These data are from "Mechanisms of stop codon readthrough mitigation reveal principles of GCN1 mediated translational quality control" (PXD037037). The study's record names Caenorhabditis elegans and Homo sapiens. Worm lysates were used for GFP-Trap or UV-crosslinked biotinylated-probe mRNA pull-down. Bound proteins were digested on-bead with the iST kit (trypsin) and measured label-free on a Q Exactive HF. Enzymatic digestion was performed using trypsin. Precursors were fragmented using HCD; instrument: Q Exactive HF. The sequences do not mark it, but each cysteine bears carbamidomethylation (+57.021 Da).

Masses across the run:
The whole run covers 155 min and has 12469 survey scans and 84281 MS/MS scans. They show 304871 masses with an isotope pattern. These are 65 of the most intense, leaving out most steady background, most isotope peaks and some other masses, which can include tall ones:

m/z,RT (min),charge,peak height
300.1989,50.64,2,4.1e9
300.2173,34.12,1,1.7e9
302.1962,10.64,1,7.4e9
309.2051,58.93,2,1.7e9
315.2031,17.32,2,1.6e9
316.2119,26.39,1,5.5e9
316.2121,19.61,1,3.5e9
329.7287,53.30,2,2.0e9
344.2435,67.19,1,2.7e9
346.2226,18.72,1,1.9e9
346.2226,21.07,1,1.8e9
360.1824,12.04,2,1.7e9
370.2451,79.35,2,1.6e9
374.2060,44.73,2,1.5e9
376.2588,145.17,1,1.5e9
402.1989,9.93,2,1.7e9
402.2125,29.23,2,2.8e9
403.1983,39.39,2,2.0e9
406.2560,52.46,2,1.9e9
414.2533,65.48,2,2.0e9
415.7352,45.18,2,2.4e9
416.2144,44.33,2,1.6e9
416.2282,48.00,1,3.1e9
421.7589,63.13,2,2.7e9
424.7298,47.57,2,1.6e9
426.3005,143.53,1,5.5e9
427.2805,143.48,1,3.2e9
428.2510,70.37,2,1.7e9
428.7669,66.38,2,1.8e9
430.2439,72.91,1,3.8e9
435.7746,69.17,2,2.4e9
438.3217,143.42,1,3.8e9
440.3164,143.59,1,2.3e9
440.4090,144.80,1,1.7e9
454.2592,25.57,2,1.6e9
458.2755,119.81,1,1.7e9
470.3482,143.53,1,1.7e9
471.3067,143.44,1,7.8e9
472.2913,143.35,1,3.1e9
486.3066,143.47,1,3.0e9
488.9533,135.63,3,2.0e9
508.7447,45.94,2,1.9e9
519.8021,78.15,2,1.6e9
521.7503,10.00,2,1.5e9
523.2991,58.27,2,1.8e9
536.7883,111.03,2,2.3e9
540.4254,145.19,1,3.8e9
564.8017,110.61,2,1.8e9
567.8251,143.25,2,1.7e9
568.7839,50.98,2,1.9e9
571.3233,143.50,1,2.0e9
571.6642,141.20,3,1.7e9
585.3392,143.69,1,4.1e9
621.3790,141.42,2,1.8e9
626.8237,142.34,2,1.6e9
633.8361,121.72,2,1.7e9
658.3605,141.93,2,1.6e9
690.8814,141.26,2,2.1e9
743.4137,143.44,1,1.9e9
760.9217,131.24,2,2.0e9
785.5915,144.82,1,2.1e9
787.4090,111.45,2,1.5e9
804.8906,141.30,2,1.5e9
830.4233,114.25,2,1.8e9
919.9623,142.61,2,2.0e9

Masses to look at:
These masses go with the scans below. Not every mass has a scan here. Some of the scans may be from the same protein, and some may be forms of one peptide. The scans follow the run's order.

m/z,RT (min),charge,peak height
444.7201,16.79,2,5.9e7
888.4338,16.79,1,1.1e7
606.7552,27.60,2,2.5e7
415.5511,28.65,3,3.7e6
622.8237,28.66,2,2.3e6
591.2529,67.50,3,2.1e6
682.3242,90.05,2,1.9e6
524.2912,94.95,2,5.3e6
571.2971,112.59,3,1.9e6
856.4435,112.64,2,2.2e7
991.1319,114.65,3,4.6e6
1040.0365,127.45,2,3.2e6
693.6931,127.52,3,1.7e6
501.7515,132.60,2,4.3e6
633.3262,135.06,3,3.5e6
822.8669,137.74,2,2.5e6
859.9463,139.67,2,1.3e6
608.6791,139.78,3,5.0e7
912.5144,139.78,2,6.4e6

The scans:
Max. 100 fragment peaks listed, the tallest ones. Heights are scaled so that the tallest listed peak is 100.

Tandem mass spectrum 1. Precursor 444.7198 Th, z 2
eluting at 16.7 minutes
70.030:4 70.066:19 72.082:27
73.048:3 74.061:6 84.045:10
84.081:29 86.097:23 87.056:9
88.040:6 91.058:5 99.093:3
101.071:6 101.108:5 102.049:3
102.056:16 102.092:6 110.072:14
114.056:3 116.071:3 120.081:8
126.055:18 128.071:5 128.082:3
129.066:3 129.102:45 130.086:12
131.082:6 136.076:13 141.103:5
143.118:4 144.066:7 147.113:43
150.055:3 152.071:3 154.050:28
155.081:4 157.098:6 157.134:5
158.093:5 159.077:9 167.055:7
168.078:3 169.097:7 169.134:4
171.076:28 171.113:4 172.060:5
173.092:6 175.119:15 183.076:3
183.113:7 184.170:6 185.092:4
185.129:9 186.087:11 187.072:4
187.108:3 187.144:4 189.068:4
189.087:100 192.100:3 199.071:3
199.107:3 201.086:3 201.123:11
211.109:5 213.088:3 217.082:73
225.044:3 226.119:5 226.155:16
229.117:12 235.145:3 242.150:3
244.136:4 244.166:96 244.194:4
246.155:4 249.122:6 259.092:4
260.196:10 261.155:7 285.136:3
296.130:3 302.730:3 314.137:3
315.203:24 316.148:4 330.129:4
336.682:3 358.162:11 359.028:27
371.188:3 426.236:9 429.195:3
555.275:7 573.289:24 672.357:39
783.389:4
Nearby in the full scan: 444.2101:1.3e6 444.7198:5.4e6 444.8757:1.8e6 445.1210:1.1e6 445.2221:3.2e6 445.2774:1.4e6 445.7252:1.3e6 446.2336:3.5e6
Matched peaks: 70.066 immonium P, 72.082 immonium V, 84.045 immonium E-H2O, 84.081 immonium K-NH3, 101.108 immonium K, 102.056 immonium E, 129.102 y1-H2O, 130.086 y1-NH3, 141.103 internal-AP-CO, 147.113 y1, 169.097 internal-AP, 173.092 internal-EA-CO, 183.076 internal-EA-H2O, 189.087 a2, 199.071 b2-H2O, 201.086 internal-EA, 201.123 internal-EV-CO, 211.109 internal-EV-H2O, 217.082 b2, 226.155 y2-H2O, 229.117 internal-EV, 244.166 y2, 259.092 internal-EE, 315.203 y3, 316.148 b3, 330.129 internal-EEA, 336.682 y6(2+), 358.162 internal-EVE, 426.236 y4-H2O, 429.195 internal-VEEA, 555.275 y5-H2O, 573.289 y5, 672.357 y6, 783.389 y7-H2O
Candidate: SEVEEAPK (95%)
Protein: Mitochondrial import inner membrane translocase subunit TIM50 (scpl-4, Q22647)

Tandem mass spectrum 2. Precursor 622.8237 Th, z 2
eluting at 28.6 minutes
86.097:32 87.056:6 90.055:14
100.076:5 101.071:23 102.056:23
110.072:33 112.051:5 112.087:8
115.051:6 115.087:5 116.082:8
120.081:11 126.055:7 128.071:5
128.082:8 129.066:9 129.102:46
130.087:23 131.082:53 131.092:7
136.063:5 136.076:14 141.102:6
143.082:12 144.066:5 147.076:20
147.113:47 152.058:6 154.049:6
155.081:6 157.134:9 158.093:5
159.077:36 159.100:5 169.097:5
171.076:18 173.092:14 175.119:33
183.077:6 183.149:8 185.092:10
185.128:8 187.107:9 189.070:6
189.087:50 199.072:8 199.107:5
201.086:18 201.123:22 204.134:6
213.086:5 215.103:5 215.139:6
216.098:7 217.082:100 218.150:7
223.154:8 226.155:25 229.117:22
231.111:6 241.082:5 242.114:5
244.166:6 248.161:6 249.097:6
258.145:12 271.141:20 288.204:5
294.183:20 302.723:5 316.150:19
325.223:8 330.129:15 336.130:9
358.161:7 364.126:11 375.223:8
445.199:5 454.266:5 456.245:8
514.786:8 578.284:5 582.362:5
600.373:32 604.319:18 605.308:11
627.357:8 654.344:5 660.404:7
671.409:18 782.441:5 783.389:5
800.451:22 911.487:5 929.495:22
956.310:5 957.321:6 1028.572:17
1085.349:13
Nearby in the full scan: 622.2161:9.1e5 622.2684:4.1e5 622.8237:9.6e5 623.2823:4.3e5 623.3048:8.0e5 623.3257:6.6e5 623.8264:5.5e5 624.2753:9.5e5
Relative to scan 1, the neutral mass is about 356.21 Da heavier. Recurring here: scan 1's b2, b3 and y1. Moved by the same mass, divided by the ion's charge: that scan's y2 to 600.373 (y5 here), y3 to 671.409 (y6 here), y5 to 929.495 (y8 here), y6 to 1028.572 (y9 here), y6(2+) to 514.786 (y9(2+) here).
Matched peaks: 102.056 immonium E, 129.102 y1-H2O, 130.087 y1-NH3, 147.113 y1, 189.087 a2, 199.072 b2-H2O, 217.082 b2, 258.145 y2-H2O, 316.150 b3, 325.223 internal-PKV, 330.129 internal-EEA, 358.161 internal-EVE, 375.223 y3, 454.266 internal-PKVE, 456.245 y8-H2O(2+), 514.786 y9(2+), 582.362 y5-H2O, 600.373 y5, 671.409 y6, 782.441 y7-H2O, 800.451 y7, 911.487 y8-H2O, 929.495 y8, 1028.572 y9
Candidate: SEVEEAPKVEK (99%)
Protein: Mitochondrial import inner membrane translocase subunit TIM50 (scpl-4, Q22647)

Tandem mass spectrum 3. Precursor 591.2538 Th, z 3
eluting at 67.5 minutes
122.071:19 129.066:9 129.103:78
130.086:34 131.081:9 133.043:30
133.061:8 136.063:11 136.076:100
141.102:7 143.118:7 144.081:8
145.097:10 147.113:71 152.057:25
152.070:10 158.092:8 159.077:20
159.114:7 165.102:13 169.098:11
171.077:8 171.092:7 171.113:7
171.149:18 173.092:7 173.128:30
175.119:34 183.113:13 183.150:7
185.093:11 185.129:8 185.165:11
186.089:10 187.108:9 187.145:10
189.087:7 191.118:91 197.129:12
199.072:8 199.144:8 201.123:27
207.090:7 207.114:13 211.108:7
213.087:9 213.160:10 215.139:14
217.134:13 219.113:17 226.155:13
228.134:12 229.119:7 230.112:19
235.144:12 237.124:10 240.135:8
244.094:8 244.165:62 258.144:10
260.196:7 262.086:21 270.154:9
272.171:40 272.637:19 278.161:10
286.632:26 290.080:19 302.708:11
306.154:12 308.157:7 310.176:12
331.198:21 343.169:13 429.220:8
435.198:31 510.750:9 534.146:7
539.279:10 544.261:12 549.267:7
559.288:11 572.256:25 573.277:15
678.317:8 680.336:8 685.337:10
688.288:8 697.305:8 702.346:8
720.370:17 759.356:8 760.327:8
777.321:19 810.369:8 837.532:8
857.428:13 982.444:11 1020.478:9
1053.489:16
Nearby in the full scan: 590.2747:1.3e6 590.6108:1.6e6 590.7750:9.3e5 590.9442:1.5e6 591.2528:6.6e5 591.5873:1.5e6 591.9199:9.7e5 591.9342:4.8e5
Matched peaks: 129.103 y1-H2O, 130.086 y1-NH3, 133.043 immonium C(cam), 136.076 immonium Y, 147.113 y1, 191.118 a2, 219.113 b2, 226.155 y2-H2O, 244.165 y2, 331.198 y3, 429.220 y7(2+), 510.750 y8(2+), 697.305 y11(2+), 720.370 y6, 777.321 y12(2+), 857.428 y7
Candidate: AFCEEDYHNQFSPK (99%)
Protein: Paxillin homolog 1 (pxl-1, Q09476)

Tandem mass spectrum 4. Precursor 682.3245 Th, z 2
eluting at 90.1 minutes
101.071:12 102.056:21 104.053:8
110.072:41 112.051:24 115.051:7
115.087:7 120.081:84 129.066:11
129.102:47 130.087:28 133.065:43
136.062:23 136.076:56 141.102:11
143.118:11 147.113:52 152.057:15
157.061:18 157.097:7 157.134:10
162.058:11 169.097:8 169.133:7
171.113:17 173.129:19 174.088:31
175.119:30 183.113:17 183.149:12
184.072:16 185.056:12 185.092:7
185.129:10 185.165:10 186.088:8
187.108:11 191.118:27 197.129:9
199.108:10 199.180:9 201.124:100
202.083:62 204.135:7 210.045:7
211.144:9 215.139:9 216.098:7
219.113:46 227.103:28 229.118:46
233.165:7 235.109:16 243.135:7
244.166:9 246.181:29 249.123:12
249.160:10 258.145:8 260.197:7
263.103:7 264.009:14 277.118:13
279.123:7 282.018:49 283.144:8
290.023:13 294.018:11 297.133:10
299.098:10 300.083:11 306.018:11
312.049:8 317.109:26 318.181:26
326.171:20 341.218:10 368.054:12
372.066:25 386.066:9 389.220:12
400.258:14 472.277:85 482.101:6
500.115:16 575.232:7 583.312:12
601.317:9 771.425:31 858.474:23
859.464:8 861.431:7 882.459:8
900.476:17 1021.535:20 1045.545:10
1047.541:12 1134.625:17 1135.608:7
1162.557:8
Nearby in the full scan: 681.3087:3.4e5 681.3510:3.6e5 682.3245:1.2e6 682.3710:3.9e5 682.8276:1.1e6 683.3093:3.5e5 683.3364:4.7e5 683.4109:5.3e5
Matched peaks: 102.056 immonium E, 120.081 immonium F, 129.102 y1-H2O, 130.087 y1-NH3, 147.113 y1, 174.088 a2, 184.072 b2-H2O, 185.056 b2-NH3, 202.083 b2, 246.181 y2, 299.098 b3-H2O, 300.083 b3-NH3, 317.109 b3, 326.171 internal-PEV, 472.277 y4, 583.312 y5-H2O, 601.317 y5, 771.425 y7, 882.459 y8-H2O, 900.476 y8, 1047.541 y9, 1162.557 y10
Candidate: NSDFEGLEPEVK (99%)
Protein: STP1 protein (C14A6.13, A8WI10)

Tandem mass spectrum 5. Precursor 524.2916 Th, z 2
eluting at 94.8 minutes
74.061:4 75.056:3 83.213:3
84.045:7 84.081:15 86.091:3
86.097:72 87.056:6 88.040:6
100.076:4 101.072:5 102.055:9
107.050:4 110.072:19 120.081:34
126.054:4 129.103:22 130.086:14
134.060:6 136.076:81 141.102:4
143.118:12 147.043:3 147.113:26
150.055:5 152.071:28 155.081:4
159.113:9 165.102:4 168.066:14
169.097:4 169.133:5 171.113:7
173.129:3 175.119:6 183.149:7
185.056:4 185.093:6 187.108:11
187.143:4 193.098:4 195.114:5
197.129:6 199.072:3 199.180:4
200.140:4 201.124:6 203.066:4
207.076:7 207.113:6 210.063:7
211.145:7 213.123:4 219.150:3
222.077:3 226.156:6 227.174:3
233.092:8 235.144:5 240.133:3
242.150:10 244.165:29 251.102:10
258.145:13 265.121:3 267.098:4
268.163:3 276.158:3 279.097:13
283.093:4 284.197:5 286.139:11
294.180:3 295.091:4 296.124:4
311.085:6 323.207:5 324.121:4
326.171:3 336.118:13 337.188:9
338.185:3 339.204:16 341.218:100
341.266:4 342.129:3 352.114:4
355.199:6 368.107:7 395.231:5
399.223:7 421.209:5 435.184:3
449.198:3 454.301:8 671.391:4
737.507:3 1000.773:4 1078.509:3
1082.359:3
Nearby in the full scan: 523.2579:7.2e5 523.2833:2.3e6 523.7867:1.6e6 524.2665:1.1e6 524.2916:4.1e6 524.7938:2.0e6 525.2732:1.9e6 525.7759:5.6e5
Matched peaks: none
Candidate: not identified

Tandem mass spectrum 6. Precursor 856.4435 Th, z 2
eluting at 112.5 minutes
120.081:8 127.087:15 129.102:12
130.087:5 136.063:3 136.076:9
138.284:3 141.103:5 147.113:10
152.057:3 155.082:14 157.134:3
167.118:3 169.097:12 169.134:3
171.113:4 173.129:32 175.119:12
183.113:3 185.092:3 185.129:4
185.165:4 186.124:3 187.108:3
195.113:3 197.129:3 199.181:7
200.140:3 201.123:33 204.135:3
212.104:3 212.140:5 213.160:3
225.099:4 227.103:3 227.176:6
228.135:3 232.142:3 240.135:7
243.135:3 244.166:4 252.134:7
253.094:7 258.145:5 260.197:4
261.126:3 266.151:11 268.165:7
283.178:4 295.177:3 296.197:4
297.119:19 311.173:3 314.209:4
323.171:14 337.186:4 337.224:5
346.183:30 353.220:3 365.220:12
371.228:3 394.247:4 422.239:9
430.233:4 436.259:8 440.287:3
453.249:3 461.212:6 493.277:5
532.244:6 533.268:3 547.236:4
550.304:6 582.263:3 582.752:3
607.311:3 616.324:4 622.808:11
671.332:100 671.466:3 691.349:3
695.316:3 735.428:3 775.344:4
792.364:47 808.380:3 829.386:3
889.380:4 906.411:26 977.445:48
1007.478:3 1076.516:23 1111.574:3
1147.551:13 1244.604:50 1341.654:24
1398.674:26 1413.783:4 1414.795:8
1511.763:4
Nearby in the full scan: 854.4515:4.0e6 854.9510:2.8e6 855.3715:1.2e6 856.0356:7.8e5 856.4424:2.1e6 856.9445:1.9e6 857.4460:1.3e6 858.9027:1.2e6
Matched peaks: 127.087 internal-GP-CO, 136.076 immonium Y, 141.103 internal-PA-CO, 155.082 internal-GP, 167.118 internal-PP-CO, 169.097 internal-PA, 171.113 internal-LG, 173.129 a2, 175.119 y1, 183.113 b2-H2O, 195.113 internal-PP, 199.181 internal-LL-CO, 201.123 b2, 212.104 internal-NP, 227.176 internal-LL, 232.142 y2, 252.134 internal-GPP, 261.126 internal-PY, 266.151 internal-PPA, 268.165 internal-LGP, 296.197 b3-H2O, 314.209 b3, 323.171 internal-GPPA, 346.183 y3, 353.220 b4-H2O, 365.220 internal-LGPP, 371.228 b4, 436.259 internal-PPAVA, 453.249 internal-PAVAN, 461.212 y4, 532.244 y5, 622.808 y12(2+), 671.332 y13(2+), 695.316 y6, 775.344 y7-NH3, 792.364 y7, 889.380 y8-NH3, 906.411 y8, 977.445 y9, 1076.516 y10, 1147.551 y11, 1244.604 y12, 1341.654 y13, 1398.674 y14, 1511.763 y15
Candidate: SLLGPPAVANPYADNGR (99%)
Protein: Mitochondrial import inner membrane translocase subunit TIM50 (scpl-4, Q22647)

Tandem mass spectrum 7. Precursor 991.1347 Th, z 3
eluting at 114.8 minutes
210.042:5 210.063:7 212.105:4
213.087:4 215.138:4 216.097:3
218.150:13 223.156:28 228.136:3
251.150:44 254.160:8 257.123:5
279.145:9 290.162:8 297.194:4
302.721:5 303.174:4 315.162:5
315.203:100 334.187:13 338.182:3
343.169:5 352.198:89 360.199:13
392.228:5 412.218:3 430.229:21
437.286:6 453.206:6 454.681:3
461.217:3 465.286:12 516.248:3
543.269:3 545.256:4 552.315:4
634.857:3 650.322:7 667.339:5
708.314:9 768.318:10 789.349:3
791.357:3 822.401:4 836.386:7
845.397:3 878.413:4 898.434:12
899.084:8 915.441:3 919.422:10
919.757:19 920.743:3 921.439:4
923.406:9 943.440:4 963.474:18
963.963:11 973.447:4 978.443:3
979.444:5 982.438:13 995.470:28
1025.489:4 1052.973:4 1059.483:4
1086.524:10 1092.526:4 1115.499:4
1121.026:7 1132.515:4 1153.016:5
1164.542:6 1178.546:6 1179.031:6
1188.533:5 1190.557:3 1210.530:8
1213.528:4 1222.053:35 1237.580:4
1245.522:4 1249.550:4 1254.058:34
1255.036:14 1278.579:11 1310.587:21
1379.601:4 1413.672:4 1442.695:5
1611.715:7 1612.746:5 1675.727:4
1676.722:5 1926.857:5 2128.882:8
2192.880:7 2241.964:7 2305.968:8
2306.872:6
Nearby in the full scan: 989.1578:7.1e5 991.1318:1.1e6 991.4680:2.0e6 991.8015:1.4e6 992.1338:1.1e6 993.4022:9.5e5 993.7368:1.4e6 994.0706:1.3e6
Matched peaks: 213.087 internal-DP, 215.138 b2, 216.097 internal-SQ, 218.150 y2, 223.156 internal-IH-CO, 251.150 internal-IH, 254.160 internal-RP, 297.194 y3-H2O, 315.203 y3, 334.187 b3-H2O, 338.182 internal-HLS, 352.198 b3, 412.218 y4-H2O, 430.229 y4, 437.286 a4, 453.206 y8-H2O(2+), 465.286 b4, 545.256 y5, 552.315 b5, 667.339 b6, 708.314 y6, 836.386 y7, 919.757 y23(3+), 923.406 y8, 963.474 y16-CH4SO(2+), 982.438 b9, 995.470 y16(2+), 1052.973 y17(2+), 1059.483 b18-H2O(2+), 1121.026 y19-CH4SO(2+), 1132.515 b19(2+), 1153.016 y19(2+), 1210.530 y20(2+), 1222.053 y21-CH4SO(2+), 1245.522 y21-NH3(2+), 1249.550 y10, 1254.058 y21(2+), 1310.587 y22(2+)
Candidate: TIHLSDAEDVRPM(ox)LQYYSQYDDPAK (99%)
Protein: Mitochondrial import inner membrane translocase subunit TIM50 (scpl-4, Q22647)

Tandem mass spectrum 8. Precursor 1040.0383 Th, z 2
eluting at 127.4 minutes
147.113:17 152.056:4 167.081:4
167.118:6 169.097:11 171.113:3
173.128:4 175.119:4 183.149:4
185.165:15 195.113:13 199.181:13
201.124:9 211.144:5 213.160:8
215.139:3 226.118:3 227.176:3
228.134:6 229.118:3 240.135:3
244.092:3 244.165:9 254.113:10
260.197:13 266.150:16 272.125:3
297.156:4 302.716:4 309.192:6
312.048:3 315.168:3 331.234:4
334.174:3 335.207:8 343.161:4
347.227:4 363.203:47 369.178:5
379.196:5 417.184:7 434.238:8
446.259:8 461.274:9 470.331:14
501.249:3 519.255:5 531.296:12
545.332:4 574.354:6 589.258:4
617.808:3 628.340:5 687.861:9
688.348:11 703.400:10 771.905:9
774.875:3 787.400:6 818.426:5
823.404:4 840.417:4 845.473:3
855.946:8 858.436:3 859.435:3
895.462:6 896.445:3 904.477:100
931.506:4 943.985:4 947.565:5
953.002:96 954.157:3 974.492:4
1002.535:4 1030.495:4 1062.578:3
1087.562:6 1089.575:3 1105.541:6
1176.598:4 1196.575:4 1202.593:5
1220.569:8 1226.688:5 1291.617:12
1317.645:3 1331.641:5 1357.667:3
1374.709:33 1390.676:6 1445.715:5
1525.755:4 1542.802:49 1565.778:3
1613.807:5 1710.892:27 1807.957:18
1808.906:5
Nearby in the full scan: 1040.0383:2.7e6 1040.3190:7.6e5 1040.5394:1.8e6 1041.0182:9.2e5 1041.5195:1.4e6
Matched peaks: 147.113 y1, 167.118 internal-PP-CO, 169.097 internal-PA, 173.128 internal-SL-CO, 195.113 internal-PP, 201.124 internal-SL, 228.134 internal-LN, 229.118 internal-ID, 240.135 internal-APA, 254.113 b3-H2O, 260.197 y2, 266.150 internal-PPA, 272.125 b3, 297.156 internal-LNS-H2O, 315.168 internal-LNS, 347.227 y3, 363.203 internal-PPPA, 369.178 b4, 379.196 internal-SPPP, 434.238 internal-PPAPA, 461.274 y4, 519.255 b6-H2O, 531.296 internal-PPPAPA, 574.354 y5, 687.861 y13(2+), 703.400 y6, 771.905 y15(2+), 818.426 y7, 855.946 y17(2+), 895.462 y18-H2O(2+), 904.477 y18(2+), 931.506 y8, 943.985 y19-H2O(2+), 953.002 y19(2+), 1002.535 y9, 1089.575 y10, 1176.598 y11, 1357.667 y13-NH3, 1374.709 y13, 1525.755 y15-NH3, 1542.802 y15, 1710.892 y17, 1807.957 y18
Candidate: SSPPPAPAPTSSAIDELNSLK (99%)
Protein: Mitochondrial import inner membrane translocase subunit TIM50 (scpl-4, Q22647)

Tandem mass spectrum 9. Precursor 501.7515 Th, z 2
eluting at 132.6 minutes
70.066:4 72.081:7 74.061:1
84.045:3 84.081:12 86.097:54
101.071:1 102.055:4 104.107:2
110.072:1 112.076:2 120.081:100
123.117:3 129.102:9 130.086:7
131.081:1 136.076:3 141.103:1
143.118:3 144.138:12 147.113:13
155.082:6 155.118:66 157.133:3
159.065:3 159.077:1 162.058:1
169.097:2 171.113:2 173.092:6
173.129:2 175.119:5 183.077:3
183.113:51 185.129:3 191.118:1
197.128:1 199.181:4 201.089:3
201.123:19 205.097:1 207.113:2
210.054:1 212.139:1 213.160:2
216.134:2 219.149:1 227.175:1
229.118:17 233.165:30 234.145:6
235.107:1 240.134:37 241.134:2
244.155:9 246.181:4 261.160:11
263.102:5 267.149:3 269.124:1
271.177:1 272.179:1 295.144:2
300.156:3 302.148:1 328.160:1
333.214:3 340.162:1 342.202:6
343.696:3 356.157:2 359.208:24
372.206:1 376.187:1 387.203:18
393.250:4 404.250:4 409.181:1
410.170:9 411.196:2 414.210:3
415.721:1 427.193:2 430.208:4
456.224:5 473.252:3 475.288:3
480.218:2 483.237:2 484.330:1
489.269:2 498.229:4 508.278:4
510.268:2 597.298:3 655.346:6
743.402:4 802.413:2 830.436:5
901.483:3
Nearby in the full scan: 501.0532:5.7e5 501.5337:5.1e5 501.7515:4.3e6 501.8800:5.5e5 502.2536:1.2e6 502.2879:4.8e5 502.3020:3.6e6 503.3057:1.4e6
Matched peaks: 72.081 immonium V, 84.045 immonium E-H2O, 84.081 immonium K-NH3, 102.055 a1, 120.081 immonium F, 129.102 y1-H2O, 130.086 y1-NH3, 147.113 y1, 173.092 a2, 183.077 b2-H2O, 201.089 b2, 246.181 y2, 393.250 y3, 410.170 internal-FFD, 508.278 y4, 655.346 y5, 802.413 y6
Candidate: EAFFDFVK (90%)
Protein: Uncharacterized protein F44E2.9 (F44E2.9, Q9GQ63)

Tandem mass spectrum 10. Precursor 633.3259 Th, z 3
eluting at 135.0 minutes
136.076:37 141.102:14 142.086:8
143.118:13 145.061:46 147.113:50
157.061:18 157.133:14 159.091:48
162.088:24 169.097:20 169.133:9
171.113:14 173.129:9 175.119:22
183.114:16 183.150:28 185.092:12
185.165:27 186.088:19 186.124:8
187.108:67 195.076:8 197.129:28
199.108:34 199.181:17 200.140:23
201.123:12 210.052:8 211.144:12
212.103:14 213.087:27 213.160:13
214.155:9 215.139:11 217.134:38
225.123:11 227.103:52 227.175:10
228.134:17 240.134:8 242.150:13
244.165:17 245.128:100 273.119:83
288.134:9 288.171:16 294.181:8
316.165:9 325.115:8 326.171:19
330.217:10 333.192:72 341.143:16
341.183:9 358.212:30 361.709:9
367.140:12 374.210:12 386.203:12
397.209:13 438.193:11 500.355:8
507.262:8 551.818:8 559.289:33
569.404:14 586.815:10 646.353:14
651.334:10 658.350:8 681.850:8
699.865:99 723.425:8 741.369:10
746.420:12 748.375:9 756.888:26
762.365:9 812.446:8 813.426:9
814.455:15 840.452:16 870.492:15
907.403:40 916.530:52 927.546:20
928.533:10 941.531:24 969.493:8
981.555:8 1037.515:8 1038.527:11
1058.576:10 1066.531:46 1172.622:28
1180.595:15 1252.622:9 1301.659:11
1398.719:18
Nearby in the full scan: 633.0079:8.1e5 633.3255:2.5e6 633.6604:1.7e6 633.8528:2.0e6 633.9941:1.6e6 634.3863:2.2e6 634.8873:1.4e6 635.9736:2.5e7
Matched peaks: 145.061 b2, 147.113 y1, 159.091 immonium W, 245.128 a3, 273.119 b3, 316.165 y2-NH3, 326.171 internal-VPE, 333.192 y2, 341.143 internal-NPE, 386.203 b4, 559.289 y4, 586.815 y9(2+), 651.334 y10(2+), 658.350 y5, 699.865 y11(2+), 741.369 internal-PENMLR, 748.375 y12-NH3(2+), 756.888 y12(2+), 813.426 y13(2+), 814.455 y6, 927.546 y7, 1058.576 y8, 1172.622 y9, 1301.659 y10, 1398.719 y11
Candidate: SGQLNPENMLRVPEWK (99%)
Protein: Mitochondrial import inner membrane translocase subunit TIM50 (scpl-4, Q22647)

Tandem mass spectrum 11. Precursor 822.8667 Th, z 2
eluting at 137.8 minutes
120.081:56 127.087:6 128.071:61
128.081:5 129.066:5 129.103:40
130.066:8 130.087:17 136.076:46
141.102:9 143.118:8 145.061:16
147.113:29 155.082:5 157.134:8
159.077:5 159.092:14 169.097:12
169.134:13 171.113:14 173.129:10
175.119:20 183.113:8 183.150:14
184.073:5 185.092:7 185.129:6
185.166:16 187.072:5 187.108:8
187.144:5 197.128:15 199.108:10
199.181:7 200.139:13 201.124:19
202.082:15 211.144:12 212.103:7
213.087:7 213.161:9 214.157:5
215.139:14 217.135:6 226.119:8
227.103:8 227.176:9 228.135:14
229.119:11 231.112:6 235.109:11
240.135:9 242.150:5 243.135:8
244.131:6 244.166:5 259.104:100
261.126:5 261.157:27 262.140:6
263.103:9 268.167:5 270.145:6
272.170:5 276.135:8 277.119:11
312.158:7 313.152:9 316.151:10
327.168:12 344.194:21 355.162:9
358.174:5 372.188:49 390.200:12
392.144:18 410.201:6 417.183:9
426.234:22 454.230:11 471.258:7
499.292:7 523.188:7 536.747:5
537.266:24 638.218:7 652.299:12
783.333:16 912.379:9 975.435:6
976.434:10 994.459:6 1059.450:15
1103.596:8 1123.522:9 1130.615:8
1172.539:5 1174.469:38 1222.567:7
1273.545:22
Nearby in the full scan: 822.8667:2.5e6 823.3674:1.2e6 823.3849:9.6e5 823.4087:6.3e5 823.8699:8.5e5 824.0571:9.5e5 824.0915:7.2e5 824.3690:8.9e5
Matched peaks: 120.081 immonium F, 129.103 y1-H2O, 130.087 y1-NH3, 145.061 b2, 147.113 y1, 231.112 a3, 244.131 y2-NH3, 259.104 b3, 261.157 y2, 344.194 a4, 355.162 b4-NH3, 372.188 b4, 390.200 y3, 392.144 internal-DFE, 454.230 b5-NH3, 471.258 b5, 523.188 internal-DFEM, 537.266 y4, 652.299 y5, 783.333 y6, 912.379 y7, 975.435 b9-H2O, 1059.450 y8, 1174.469 y9, 1273.545 y10
Candidate: SGNLVDFEMDFENK (99%)
Protein: Uncharacterized protein F44E2.9 (F44E2.9, Q9GQ63)

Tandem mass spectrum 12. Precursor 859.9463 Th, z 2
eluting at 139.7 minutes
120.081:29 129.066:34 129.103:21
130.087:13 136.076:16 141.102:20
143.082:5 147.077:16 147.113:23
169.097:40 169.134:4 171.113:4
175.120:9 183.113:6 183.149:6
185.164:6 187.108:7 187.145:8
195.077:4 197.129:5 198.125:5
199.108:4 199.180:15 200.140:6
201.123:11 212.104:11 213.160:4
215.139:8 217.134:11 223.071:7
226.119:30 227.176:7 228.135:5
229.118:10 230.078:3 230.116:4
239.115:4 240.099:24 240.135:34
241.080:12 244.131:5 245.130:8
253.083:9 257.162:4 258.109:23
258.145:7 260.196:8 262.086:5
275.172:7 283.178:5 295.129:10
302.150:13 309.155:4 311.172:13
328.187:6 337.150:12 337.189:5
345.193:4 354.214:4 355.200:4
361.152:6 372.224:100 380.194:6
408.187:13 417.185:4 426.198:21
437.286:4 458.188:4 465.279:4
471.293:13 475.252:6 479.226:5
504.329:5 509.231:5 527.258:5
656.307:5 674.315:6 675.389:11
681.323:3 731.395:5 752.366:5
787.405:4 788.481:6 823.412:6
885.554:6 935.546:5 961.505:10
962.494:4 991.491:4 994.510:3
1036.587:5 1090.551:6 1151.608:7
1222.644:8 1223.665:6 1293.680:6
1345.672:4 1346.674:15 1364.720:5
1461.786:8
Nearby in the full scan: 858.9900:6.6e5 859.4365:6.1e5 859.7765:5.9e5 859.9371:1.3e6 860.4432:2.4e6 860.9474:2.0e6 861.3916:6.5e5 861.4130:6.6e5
Matched peaks: 120.081 immonium F, 129.103 y1-H2O, 130.087 y1-NH3, 147.113 y1, 230.116 a2, 240.099 b2-H2O, 240.135 internal-PAA, 241.080 b2-NH3, 257.162 y2-H2O, 258.109 b2, 258.145 y2-NH3, 275.172 y2, 311.172 internal-PAAA, 337.150 b3-H2O, 354.214 y3-H2O, 355.200 y3-NH3, 372.224 y3, 408.187 b4-H2O, 426.198 b4, 471.293 y4, 479.226 b5-H2O, 675.389 y6, 731.395 y14(2+), 788.481 y7, 935.546 y8, 1036.587 y9, 1151.608 y10, 1222.644 y11, 1293.680 y12, 1364.720 y13, 1461.786 y14
Candidate: EQPAAADTFLGFVPQK (99%)
Protein: Neuropeptide-like peptides nlp-40 (nlp-40, Q9N4D8)

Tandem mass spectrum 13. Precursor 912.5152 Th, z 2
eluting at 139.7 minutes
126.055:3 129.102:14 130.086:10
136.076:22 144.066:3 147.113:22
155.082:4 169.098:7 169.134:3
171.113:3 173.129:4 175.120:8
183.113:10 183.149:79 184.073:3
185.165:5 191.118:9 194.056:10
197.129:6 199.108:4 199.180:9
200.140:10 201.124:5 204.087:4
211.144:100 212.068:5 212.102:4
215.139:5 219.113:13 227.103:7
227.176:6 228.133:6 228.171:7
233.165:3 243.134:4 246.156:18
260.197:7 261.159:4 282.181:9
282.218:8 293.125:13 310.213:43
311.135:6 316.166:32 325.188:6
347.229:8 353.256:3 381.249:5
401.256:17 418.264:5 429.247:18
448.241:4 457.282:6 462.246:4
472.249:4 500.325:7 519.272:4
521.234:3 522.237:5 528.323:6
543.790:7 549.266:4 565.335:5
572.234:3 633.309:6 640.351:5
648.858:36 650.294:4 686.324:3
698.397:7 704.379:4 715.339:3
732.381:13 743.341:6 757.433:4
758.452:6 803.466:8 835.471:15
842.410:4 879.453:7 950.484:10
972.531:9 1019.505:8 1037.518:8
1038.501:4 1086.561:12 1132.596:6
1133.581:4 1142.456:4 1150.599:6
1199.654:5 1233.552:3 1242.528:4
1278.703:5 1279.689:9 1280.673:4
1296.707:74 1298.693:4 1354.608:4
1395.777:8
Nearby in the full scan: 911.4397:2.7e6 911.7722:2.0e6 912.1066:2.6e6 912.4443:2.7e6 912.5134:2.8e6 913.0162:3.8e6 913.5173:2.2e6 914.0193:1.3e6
Matched peaks: 129.102 y1-H2O, 130.086 y1-NH3, 147.113 y1, 191.118 a2, 219.113 b2, 260.197 y2, 282.181 internal-API, 310.213 internal-PIV, 316.166 b3, 325.188 internal-PIN, 347.229 y3, 381.249 internal-APIV, 401.256 a4, 418.264 y4, 429.247 b4, 462.246 internal-PINH, 500.325 a5, 528.323 b5, 543.790 y10(2+), 565.335 y5, 633.309 internal-PINHGN, 648.858 y12(2+), 698.397 y13(2+), 803.466 y15(2+), 835.471 y8, 972.531 y9, 1086.561 y10, 1199.654 y11, 1278.703 y12-H2O, 1279.689 y12-NH3, 1296.707 y12, 1395.777 y13
Candidate: FAPIVPINHGNVFASIK (99%)
Protein: Mitochondrial import inner membrane translocase subunit TIM50 (scpl-4, Q22647)
Likely also present: FLDEHPGGCEVLLEQAGSDGTEAFEDVGHSTDAR/4 at m/z 912.16, with 175.120 y1, 246.156 y2, 261.159 b2, 549.266 y5, 686.324 y6, 743.341 y7, 842.410 y8, 1142.456 b10, 1233.552 y11, 1354.608 b12

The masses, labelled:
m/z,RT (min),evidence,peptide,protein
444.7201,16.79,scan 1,SEVEEAPK,scpl-4
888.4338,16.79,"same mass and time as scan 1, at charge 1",SEVEEAPK,scpl-4
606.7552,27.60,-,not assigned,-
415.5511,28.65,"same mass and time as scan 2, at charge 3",SEVEEAPKVEK,scpl-4
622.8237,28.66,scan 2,SEVEEAPKVEK,scpl-4
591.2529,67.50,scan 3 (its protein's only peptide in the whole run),AFCEEDYHNQFSPK,pxl-1 (rests on one peptide)
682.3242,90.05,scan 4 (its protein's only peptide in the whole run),NSDFEGLEPEVK,C14A6.13 (rests on one peptide)
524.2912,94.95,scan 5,not assigned,-
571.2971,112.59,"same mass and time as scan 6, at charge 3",SLLGPPAVANPYADNGR,scpl-4
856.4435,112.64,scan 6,SLLGPPAVANPYADNGR,scpl-4
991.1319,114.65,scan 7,TIHLSDAEDVRPM(ox)LQYYSQYDDPAK,scpl-4
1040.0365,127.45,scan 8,SSPPPAPAPTSSAIDELNSLK,scpl-4
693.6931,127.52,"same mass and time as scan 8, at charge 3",SSPPPAPAPTSSAIDELNSLK,scpl-4
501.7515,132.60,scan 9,EAFFDFVK,F44E2.9
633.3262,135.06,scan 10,SGQLNPENMLRVPEWK,scpl-4
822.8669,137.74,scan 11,SGNLVDFEMDFENK,F44E2.9
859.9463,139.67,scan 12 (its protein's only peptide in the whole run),EQPAAADTFLGFVPQK,nlp-40 (rests on one peptide)
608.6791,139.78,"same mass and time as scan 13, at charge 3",FAPIVPINHGNVFASIK,scpl-4
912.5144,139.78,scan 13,FAPIVPINHGNVFASIK,scpl-4

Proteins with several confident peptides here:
- Scans 1, 2, 6, 7, 8, 10 and 13: 7 peptides of Mitochondrial import inner membrane translocase subunit TIM50 (scpl-4, Q22647). These scans cover residues 29-45, 48-64, 78-88, 103-123, 354-369 and 386-410 of its 452 residues.
- Scans 9 and 11: 2 peptides of Uncharacterized protein F44E2.9 (F44E2.9, Q9GQ63). These scans cover residues 29-36 and 80-93 of its 122 residues.